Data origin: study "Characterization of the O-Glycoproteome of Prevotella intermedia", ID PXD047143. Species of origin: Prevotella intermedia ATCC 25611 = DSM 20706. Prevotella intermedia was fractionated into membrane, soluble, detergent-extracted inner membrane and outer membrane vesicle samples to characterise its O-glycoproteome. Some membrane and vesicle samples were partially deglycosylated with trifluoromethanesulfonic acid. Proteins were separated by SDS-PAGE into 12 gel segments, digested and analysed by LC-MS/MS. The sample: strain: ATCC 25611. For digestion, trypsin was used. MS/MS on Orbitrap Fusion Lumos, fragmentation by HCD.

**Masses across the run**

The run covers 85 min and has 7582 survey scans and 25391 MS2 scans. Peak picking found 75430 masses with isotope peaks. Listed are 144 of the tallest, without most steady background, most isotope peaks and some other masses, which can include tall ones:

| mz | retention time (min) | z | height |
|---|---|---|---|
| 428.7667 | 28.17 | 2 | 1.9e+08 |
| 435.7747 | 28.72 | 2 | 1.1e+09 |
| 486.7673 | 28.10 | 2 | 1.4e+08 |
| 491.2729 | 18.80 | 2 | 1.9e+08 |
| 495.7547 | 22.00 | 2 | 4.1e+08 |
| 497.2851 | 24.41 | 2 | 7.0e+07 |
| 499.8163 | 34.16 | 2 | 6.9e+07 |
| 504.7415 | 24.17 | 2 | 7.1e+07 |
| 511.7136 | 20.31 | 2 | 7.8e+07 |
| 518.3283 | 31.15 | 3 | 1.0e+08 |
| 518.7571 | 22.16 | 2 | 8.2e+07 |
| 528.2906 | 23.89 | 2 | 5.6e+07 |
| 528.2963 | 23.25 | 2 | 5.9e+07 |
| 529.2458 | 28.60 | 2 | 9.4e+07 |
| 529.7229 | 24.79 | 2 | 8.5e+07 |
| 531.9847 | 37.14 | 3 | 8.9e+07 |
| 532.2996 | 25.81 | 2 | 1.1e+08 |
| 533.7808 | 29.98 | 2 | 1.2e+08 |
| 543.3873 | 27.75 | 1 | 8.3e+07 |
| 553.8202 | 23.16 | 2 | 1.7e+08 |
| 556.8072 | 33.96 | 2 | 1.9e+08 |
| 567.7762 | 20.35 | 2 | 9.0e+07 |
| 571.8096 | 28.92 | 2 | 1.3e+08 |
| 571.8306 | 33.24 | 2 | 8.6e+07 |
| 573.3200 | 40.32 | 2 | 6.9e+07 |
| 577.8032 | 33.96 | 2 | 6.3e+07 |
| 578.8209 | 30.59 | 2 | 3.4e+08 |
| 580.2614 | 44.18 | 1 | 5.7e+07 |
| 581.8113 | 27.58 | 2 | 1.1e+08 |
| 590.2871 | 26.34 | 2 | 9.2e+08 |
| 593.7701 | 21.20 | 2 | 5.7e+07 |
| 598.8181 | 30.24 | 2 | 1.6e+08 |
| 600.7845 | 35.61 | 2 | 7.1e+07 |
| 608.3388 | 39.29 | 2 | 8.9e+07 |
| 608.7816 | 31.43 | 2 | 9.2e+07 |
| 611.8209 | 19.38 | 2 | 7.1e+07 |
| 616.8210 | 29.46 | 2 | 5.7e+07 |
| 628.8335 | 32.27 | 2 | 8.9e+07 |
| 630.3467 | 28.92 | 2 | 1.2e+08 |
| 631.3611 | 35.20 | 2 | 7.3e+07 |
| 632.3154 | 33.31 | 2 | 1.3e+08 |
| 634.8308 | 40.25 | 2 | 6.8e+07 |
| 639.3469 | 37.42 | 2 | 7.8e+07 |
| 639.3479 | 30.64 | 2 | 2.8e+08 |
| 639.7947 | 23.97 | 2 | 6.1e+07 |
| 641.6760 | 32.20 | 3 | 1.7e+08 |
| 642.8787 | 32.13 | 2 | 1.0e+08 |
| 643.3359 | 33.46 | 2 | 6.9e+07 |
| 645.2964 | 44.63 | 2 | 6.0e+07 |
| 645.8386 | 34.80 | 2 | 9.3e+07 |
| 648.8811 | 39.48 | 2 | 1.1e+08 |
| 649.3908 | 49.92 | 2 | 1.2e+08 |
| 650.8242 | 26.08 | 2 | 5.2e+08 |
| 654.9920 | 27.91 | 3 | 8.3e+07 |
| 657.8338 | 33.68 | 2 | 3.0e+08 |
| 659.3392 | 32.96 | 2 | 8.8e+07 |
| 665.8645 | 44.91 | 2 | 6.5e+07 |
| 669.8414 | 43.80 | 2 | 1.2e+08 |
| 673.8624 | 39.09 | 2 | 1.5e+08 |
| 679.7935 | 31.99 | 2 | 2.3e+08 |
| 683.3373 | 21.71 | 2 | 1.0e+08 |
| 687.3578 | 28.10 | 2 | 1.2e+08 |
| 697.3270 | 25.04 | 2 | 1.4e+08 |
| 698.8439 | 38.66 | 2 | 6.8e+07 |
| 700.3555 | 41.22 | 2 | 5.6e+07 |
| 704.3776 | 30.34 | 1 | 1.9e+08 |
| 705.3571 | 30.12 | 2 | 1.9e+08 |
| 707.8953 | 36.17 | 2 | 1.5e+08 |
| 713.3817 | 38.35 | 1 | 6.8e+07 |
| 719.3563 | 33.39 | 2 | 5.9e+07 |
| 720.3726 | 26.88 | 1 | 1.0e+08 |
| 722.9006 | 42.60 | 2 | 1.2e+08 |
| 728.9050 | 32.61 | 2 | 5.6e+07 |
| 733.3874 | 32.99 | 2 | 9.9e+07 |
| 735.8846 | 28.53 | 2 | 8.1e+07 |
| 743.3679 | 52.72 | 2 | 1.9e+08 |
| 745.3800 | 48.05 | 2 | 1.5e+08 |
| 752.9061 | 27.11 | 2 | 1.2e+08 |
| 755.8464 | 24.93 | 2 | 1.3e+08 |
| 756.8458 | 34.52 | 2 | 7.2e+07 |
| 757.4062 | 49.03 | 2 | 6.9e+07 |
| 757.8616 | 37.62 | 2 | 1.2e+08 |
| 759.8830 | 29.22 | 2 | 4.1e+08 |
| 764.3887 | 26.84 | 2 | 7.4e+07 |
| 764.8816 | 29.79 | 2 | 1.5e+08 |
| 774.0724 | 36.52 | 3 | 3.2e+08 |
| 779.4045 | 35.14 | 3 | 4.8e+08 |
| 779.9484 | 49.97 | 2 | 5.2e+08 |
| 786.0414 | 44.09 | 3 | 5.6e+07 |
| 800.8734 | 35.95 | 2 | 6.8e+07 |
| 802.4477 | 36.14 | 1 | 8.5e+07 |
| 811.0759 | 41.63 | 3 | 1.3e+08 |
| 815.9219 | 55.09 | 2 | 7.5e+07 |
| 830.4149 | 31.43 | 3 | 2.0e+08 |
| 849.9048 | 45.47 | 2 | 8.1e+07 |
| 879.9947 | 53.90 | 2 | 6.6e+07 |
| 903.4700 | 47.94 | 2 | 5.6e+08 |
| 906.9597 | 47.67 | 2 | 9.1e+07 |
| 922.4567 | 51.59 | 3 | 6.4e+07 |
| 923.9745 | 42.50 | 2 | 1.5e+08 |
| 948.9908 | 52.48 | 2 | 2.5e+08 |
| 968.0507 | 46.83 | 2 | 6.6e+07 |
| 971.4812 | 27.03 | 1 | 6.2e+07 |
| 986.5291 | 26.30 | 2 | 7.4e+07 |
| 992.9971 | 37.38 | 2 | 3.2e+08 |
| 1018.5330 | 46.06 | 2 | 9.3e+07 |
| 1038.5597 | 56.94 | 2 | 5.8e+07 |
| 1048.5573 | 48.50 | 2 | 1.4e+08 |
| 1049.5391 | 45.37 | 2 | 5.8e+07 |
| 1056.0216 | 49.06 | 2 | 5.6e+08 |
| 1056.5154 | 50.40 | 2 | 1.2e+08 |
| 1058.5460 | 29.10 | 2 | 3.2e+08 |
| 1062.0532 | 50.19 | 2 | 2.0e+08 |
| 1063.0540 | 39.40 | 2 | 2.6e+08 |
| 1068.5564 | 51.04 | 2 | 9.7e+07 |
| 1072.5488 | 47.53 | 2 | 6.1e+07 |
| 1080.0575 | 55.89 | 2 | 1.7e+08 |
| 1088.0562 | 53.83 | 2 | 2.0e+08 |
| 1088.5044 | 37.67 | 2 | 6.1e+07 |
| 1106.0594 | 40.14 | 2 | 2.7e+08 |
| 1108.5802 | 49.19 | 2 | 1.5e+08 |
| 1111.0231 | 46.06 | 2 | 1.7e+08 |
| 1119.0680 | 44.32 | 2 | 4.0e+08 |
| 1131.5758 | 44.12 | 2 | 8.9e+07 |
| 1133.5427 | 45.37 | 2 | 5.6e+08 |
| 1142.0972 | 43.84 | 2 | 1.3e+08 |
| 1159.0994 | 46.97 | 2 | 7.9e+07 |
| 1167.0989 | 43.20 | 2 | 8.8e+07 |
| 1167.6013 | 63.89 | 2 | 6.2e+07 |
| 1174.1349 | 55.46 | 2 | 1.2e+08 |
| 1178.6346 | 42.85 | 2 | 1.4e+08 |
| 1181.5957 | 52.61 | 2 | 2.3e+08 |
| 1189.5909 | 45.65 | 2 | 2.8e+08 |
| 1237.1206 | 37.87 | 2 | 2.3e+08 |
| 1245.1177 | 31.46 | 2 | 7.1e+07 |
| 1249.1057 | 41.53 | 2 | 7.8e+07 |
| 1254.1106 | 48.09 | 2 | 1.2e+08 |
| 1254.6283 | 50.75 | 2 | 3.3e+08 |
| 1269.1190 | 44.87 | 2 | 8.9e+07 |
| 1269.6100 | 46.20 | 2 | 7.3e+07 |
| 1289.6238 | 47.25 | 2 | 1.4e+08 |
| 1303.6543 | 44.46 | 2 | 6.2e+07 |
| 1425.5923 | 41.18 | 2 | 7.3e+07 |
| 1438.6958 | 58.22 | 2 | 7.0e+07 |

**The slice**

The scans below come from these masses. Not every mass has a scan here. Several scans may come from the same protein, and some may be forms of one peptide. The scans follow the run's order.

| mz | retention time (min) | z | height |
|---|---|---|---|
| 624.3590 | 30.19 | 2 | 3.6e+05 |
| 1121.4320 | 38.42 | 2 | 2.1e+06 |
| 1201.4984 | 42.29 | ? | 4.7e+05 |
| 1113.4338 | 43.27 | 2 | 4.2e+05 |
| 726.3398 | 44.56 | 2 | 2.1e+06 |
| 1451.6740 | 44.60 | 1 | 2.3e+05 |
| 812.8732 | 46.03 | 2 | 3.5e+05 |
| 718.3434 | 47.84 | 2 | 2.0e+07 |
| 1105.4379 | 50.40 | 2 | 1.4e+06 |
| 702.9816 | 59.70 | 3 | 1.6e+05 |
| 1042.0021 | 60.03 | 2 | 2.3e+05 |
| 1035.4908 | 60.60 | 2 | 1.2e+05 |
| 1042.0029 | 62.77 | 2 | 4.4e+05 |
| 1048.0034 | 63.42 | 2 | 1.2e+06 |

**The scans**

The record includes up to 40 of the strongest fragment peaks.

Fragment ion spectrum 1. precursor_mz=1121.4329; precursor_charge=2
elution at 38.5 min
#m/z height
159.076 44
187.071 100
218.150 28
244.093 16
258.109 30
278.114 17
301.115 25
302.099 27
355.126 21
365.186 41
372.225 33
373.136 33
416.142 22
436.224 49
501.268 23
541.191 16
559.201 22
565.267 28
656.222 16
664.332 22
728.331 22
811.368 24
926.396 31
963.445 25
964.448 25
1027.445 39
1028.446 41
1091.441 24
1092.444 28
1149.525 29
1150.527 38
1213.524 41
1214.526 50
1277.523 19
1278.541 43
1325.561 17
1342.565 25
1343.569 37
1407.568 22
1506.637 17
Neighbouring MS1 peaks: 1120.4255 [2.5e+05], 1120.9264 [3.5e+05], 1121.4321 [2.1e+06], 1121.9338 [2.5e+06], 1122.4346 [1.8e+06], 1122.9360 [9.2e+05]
Suggested sequence: DAADGENYEWTDM(+15.99)YEAM(+15.99)AK - 99%
Fragment matches: 159.076: a2; 187.071: b2; 218.150: y2; 244.093: internal EN; 258.109: b3; 278.114: internal NY; 301.115: internal GEN; 302.099: internal DGE; 355.126: b4-H2O; 365.186: y3; 372.225: y4-CH4SO; 373.136: b4; 416.142: internal DGEN; 436.224: y4; 501.268: y5-CH4SO; 541.191: b6-H2O; 559.201: b6; 565.267: y5; 656.222: b7-NH3; 664.332: y6-CH4SO; 728.331: y6; 811.368: y7-CH4SO; 926.396: y8-CH4SO; 1027.445: y9-CH4SO; 1028.446: y9-CH4SO M+1; 1091.441: y9; 1092.444: y9 M+1; 1213.524: y10-CH4SO; 1214.526: y10-CH4SO M+1; 1277.523: y10; 1342.565: y11-CH4SO; 1343.569: y11-CH4SO M+1

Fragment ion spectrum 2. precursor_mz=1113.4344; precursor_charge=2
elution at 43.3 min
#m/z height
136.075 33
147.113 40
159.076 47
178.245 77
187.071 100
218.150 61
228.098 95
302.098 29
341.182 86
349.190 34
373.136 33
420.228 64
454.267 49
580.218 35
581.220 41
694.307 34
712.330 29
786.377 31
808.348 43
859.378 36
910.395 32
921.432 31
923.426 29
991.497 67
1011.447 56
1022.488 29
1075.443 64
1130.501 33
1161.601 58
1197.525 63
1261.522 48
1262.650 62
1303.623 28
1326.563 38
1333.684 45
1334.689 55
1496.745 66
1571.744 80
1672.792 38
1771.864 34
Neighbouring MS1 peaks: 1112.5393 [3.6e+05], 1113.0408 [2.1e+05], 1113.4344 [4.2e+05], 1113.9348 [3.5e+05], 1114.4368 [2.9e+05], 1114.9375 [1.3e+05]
Relative to scan 1, the neutral mass is about 16.00 Da lighter. Recurring here: scan 1's b2, b4 and y2. Moved by the same mass: that scan's y3 to 349.190, y4 to 420.228, y6 to 712.330, y9 to 1075.443, y10 to 1261.522.
Suggested sequence: DAADGENYEWTDM(+15.99)YEAMAK - 99%
Fragment matches: 136.075: imm(Y); 147.113: y1; 159.076: a2; 187.071: b2; 218.150: y2; 302.098: internal DGE; 349.190: y3; 373.136: b4; 420.228: y4; 712.330: y6; 910.395: y8-CH4SO; 1011.447: y9-CH4SO; 1075.443: y9; 1197.525: y10-CH4SO; 1261.522: y10; 1326.563: y11-CH4SO
Likely co-fragmented peptide: SM(+15.99)SENYYATGLSAGIQSSWR [z=2] - 991.497: y9; 1161.601: y11; 1262.650: y12; 1333.684: y13; 1496.745: y14

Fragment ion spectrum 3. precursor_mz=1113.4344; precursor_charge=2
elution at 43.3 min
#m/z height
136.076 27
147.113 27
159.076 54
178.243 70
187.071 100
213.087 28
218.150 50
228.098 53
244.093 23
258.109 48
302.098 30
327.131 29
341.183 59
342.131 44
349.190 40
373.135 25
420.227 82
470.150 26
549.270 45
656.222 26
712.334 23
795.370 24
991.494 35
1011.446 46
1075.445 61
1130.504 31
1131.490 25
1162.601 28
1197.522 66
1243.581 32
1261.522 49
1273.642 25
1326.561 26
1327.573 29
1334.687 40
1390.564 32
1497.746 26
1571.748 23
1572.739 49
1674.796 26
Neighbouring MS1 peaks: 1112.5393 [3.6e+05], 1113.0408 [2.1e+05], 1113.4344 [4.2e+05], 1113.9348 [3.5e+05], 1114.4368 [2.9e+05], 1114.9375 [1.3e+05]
Same precursor as scan 2 and at about the same time. Shared peaks include scan 2's b4, y1, y2, y3, y4, y6, y9 and y10.
Suggested sequence: DAADGENYEWTDM(+15.99)YEAMAK - 99%
Fragment matches: 136.076: imm(Y); 147.113: y1; 159.076: a2; 187.071: b2; 218.150: y2; 244.093: internal EN; 258.109: b3; 302.098: internal DGE; 349.190: y3; 373.135: b4; 420.227: y4; 549.270: y5; 656.222: b7-NH3; 712.334: y6; 795.370: y7-CH4SO; 1011.446: y9-CH4SO; 1075.445: y9; 1197.522: y10-CH4SO; 1261.522: y10; 1326.561: y11-CH4SO; 1327.573: y11-CH4SO M+1; 1390.564: y11

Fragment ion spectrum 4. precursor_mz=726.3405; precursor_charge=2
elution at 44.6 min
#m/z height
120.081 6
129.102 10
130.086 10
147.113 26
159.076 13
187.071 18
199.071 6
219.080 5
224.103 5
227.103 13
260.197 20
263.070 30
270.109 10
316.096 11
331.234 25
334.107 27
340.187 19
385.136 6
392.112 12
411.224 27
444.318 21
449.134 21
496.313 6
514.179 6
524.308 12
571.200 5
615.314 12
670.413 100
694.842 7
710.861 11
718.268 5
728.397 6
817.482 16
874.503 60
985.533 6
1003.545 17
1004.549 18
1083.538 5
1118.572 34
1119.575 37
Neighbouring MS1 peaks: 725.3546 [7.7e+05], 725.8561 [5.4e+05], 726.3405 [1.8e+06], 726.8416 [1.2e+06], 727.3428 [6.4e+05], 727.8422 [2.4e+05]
Suggested sequence: DAM(+15.99)DEGFPELAIK - 99%
Fragment matches: 120.081: imm(F); 129.102: y1-H2O; 130.086: y1-NH3; 147.113: y1; 159.076: a2; 187.071: b2; 219.080: internal AM(+15.99); 227.103: internal PE; 260.197: y2; 263.070: internal M(+15.99)D; 270.109: b3-CH4SO; 316.096: b3-H2O; 331.234: y3; 334.107: b3; 340.187: internal PEL; 385.136: b4-CH4SO; 392.112: internal M(+15.99)DE; 411.224: internal PELA; 444.318: y4; 449.134: b4; 514.179: b5-CH4SO; 524.308: internal PELAI; 571.200: b6-CH4SO; 670.413: y6; 718.268: b7-CH4SO; 817.482: y7; 874.503: y8; 985.533: y9-H2O; 1003.545: y9; 1004.549: y9 M+1; 1118.572: y10; 1119.575: y10 M+1

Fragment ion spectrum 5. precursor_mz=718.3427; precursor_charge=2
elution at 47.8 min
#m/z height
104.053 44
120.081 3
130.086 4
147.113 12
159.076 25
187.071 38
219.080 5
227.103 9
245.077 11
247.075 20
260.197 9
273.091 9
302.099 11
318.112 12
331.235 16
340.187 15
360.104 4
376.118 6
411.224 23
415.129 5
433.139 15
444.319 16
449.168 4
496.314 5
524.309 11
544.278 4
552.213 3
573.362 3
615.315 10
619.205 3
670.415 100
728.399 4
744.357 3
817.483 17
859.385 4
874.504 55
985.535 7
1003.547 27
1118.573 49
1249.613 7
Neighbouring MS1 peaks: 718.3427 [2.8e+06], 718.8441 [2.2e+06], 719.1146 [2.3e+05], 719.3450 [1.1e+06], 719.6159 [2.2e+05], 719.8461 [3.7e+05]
Relative to scan 4, this peptide measures about 16.00 Da lighter. Shared peaks include scan 4's y2, y3, y4, y6, y7, y8, y9 and y10. Moved by the same mass: scan 4's b3 to 318.112, b4 to 433.139.
Suggested sequence: DAMDEGFPELAIK - 99%
Fragment matches: 104.053: imm(M); 120.081: imm(F); 130.086: y1-NH3; 147.113: y1; 159.076: a2; 187.071: b2; 219.080: internal MD-CO; 227.103: internal PE; 245.077: internal DE; 247.075: internal MD; 260.197: y2; 302.099: internal DEG; 318.112: b3; 331.235: y3; 340.187: internal PEL; 376.118: internal MDE; 411.224: internal PELA; 415.129: b4-H2O; 433.139: b4; 444.319: y4; 449.168: internal DEGF; 524.309: internal PELAI; 573.362: y5; 619.205: b6; 670.415: y6; 817.483: y7; 874.504: y8; 985.535: y9-H2O; 1003.547: y9; 1118.573: y10; 1249.613: y11

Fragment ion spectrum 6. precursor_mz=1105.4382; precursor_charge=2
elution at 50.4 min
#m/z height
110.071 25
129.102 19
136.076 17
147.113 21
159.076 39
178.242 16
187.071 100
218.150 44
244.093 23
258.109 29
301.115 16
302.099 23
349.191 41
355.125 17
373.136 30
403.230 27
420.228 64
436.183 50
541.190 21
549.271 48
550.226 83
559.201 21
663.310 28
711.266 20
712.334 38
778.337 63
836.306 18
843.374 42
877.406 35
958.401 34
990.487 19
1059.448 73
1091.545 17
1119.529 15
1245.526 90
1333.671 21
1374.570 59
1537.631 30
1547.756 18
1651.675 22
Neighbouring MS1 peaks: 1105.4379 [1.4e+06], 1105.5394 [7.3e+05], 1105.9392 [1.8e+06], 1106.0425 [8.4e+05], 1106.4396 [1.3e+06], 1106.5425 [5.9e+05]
Relative to scan 2, this peptide measures about 15.99 Da lighter. Recurring here: that scan's b2, b4, y1, y2, y3, y4 and y6. Shifted by that mass: scan 2's y9 to 1059.448, y10 to 1245.526.
Suggested sequence: DAADGENYEWTDMYEAMAK - 99%
Fragment matches: 129.102: y1-H2O; 136.076: imm(Y); 147.113: y1; 159.076: a2; 187.071: b2; 218.150: y2; 244.093: internal EN; 258.109: b3; 301.115: internal GEN; 302.099: internal DGE; 349.191: y3; 355.125: b4-H2O; 373.136: b4; 420.228: y4; 541.190: b6-H2O; 549.271: y5; 559.201: b6; 712.334: y6; 836.306: b8; 843.374: y7; 958.401: y8; 1059.448: y9; 1245.526: y10; 1374.570: y11; 1537.631: y12; 1651.675: y13

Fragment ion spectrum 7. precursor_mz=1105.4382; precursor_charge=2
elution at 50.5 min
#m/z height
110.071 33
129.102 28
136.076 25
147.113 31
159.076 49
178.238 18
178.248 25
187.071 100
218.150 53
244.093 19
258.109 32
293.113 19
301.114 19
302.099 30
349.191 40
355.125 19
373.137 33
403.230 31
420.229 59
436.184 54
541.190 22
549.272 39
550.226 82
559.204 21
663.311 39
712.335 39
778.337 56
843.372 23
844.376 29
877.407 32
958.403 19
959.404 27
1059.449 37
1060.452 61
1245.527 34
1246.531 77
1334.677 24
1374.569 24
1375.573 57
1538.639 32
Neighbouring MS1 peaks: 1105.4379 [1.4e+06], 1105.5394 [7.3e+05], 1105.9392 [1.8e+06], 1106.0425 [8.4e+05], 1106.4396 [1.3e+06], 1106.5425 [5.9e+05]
The same precursor as scan 6 and at about the same time. Recurring here: scan 6's y4, y5, y6, y7, y8, y9, y10 and y11.
Suggested sequence: DAADGENYEWTDMYEAMAK - 99%
Fragment matches: 129.102: y1-H2O; 136.076: imm(Y); 147.113: y1; 159.076: a2; 187.071: b2; 218.150: y2; 244.093: internal EN; 258.109: b3; 293.113: internal YE; 301.114: internal GEN; 302.099: internal DGE; 349.191: y3; 355.125: b4-H2O; 373.137: b4; 420.229: y4; 541.190: b6-H2O; 549.272: y5; 559.204: b6; 712.335: y6; 843.372: y7; 958.403: y8; 1059.449: y9; 1245.527: y10; 1374.569: y11

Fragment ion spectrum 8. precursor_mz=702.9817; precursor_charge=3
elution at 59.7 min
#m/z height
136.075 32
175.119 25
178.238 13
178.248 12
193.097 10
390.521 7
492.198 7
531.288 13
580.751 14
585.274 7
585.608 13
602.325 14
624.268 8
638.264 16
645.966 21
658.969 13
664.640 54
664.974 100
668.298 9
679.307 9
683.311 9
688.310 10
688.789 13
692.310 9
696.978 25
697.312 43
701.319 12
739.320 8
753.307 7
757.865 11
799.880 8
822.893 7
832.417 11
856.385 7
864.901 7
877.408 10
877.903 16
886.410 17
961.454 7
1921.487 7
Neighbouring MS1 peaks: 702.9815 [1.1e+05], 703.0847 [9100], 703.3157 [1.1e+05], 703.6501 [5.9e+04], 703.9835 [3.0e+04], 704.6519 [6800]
Suggested sequence: DGYEQIAALFEETAINER, carrying a calcium ion in place of two protons (+37.947 Da) at an undetermined site - 40%
Fragment matches: 136.075: imm(Y); 175.119: y1; 531.288: y4; 602.325: y5; 664.640: y17+++; 664.974: y17+++ M+1; 692.310: y12-H2O++; 696.978: parent-H2O+++; 697.312: parent-NH3+++; 701.319: y12++; 757.865: y13++; 832.417: y7; 877.408: y15-H2O++; 877.903: y15-NH3++; 886.410: y15++; 961.454: b9

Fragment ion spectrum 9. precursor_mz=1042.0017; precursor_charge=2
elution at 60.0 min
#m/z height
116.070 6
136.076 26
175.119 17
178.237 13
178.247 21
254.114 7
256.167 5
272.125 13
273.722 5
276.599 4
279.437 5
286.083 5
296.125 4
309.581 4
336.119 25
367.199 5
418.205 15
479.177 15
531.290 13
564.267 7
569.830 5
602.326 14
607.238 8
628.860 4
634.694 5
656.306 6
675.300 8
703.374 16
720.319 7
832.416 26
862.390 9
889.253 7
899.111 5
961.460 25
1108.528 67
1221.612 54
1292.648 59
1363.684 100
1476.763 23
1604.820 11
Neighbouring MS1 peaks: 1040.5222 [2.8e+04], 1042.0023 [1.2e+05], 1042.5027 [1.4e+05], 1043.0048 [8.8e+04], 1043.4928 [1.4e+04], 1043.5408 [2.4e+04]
Suggested sequence: DGYE(+14.02)QIAALFEETAINER - 90%
Fragment matches: 136.076: imm(Y); 175.119: y1; 254.114: internal E(+14.02)Q-H2O; 256.167: internal IAA; 272.125: internal E(+14.02)Q; 336.119: b3; 418.205: y3; 479.177: b4; 531.290: y4; 602.326: y5; 607.238: b5; 703.374: y6; 720.319: b6; 832.416: y7; 862.390: b8; 961.460: y8; 1108.528: y9; 1221.612: y10; 1292.648: y11; 1363.684: y12; 1476.763: y13; 1604.820: y14

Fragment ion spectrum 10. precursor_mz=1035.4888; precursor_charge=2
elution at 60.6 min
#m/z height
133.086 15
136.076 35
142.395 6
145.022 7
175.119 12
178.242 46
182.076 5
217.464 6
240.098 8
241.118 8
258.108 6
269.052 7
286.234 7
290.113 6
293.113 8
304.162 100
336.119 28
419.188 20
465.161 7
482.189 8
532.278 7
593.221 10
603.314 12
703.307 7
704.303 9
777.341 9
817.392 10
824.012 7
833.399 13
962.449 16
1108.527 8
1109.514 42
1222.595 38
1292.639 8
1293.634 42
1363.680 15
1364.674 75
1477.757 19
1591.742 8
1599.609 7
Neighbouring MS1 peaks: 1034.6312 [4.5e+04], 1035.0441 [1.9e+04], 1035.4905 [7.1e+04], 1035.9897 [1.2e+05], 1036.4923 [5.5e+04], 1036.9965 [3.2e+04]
Suggested sequence: DGYEQIAALFEETAIN(+0.98)ER - 99%
Fragment matches: 136.076: imm(Y); 175.119: y1; 240.098: internal EQ-H2O; 258.108: internal EQ; 293.113: internal YE; 304.162: y2; 336.119: b3; 419.188: y3; 465.161: b4; 532.278: y4; 593.221: b5; 603.314: y5; 777.341: b7; 833.399: y7; 962.449: y8; 1108.527: b10; 1109.514: y9; 1222.595: y10; 1293.634: y11; 1364.674: y12; 1477.757: y13

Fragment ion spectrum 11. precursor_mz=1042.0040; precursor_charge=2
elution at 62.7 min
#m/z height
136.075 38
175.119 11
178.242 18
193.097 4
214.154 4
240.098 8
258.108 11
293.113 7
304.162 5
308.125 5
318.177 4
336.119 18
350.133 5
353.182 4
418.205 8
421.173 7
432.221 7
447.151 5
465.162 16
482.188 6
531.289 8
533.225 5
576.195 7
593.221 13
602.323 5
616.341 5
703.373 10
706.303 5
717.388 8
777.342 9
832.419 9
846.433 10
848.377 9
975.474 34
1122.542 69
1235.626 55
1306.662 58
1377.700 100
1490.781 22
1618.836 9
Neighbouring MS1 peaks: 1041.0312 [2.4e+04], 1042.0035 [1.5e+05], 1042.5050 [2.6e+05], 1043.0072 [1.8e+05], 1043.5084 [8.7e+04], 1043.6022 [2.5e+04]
Suggested sequence: DGYEQIAALFEE(+14.02)TAINER - 50% / DGYEQIAALFE(+14.02)ETAINER - 35%
Fragment matches for the first candidate: 136.075: imm(Y); 175.119: y1; 240.098: internal EQ-H2O; 258.108: internal EQ; 293.113: internal YE; 304.162: y2; 308.125: a3; 336.119: b3; 350.133: internal GYE; 418.205: y3; 421.173: internal YEQ; 447.151: b4-H2O; 465.162: b4; 531.289: y4; 576.195: b5-NH3; 593.221: b5; 602.323: y5; 703.373: y6; 706.303: b6; 777.342: b7; 846.433: y7; 848.377: b8; 975.474: y8; 1122.542: y9; 1235.626: y10; 1306.662: y11; 1377.700: y12; 1490.781: y13; 1618.836: y14

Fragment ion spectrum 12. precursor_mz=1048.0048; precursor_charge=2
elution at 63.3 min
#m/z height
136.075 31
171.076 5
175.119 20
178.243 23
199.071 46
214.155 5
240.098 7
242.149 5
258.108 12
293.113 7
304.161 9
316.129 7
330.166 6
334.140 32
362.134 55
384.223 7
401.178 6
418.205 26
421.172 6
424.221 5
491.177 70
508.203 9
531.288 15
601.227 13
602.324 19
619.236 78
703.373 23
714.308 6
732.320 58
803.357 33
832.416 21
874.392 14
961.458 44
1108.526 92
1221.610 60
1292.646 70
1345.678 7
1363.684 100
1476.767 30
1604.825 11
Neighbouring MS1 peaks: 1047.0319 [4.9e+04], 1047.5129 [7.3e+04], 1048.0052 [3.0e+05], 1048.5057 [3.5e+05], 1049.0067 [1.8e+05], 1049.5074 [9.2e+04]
Compared with scan 9, the neutral mass is about 12.01 Da heavier. Recurring here: scan 9's y7, y8, y9, y10, y11, y12, y13 and y14. Shifted by that mass: that scan's b4 to 491.177, b5 to 619.236, b6 to 732.320, b8 to 874.392.
Suggested sequence: (+26.02)-DGYEQIAALFEETAINER - 90%
Fragment matches: 136.075: imm(Y); 171.076: a2; 175.119: y1; 199.071: b2; 214.155: internal QI-CO; 240.098: internal EQ-H2O; 242.149: internal QI; 258.108: internal EQ; 293.113: internal YE; 304.161: y2; 334.140: a3; 362.134: b3; 384.223: internal QIAA; 401.178: y3-NH3; 418.205: y3; 421.172: internal YEQ; 491.177: b4; 531.288: y4; 601.227: b5-H2O; 602.324: y5; 619.236: b5; 703.373: y6; 714.308: b6-H2O; 732.320: b6; 803.357: b7; 832.416: y7; 874.392: b8; 961.458: y8; 1108.526: y9; 1221.610: y10; 1292.646: y11; 1345.678: y12-H2O; 1363.684: y12; 1476.767: y13; 1604.825: y14

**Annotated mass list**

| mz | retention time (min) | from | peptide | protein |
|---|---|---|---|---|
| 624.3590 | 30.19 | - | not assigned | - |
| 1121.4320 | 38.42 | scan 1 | DAADGENYEWTDM(+15.99)YEAM(+15.99)AK | Rubrerythrin (A0A2D3N9H1) |
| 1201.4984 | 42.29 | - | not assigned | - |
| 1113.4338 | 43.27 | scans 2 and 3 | DAADGENYEWTDM(+15.99)YEAMAK | Rubrerythrin (A0A2D3N9H1) |
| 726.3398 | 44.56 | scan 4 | DAM(+15.99)DEGFPELAIK | Rubrerythrin (A0A2D3N9H1) |
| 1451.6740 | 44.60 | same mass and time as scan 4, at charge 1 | DAM(+15.99)DEGFPELAIK | Rubrerythrin (A0A2D3N9H1) |
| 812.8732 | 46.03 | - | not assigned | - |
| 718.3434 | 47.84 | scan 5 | DAMDEGFPELAIK | Rubrerythrin (A0A2D3N9H1) |
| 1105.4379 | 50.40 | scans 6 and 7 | DAADGENYEWTDMYEAMAK | Rubrerythrin (A0A2D3N9H1) |
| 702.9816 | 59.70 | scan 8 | DGYEQIAALFEETAINER + a calcium ion in place of two protons (+37.947 Da) (site open) (only a guess) | Rubrerythrin (A0A2D3N9H1), if the peptide is right |
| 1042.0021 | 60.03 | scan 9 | DGYE(+14.02)QIAALFEETAINER | Rubrerythrin (A0A2D3N9H1) |
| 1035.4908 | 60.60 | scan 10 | DGYEQIAALFEETAIN(+0.98)ER | Rubrerythrin (A0A2D3N9H1) |
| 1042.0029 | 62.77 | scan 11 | DGYEQIAALFEE(+14.02)TAINER (site uncertain) | Rubrerythrin (A0A2D3N9H1) |
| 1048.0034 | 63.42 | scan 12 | (+26.02)-DGYEQIAALFEETAINER | Rubrerythrin (A0A2D3N9H1) |

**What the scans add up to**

- Scans 1, 2, 3, 4, 5, 6, 7, 9, 10, 11 and 12: 3 peptides of Rubrerythrin (CTM50_02635, A0A2D3N9H1). These scans cover residues 74-91 and 115-146 of its 217 residues. Scan 8 may belong here too.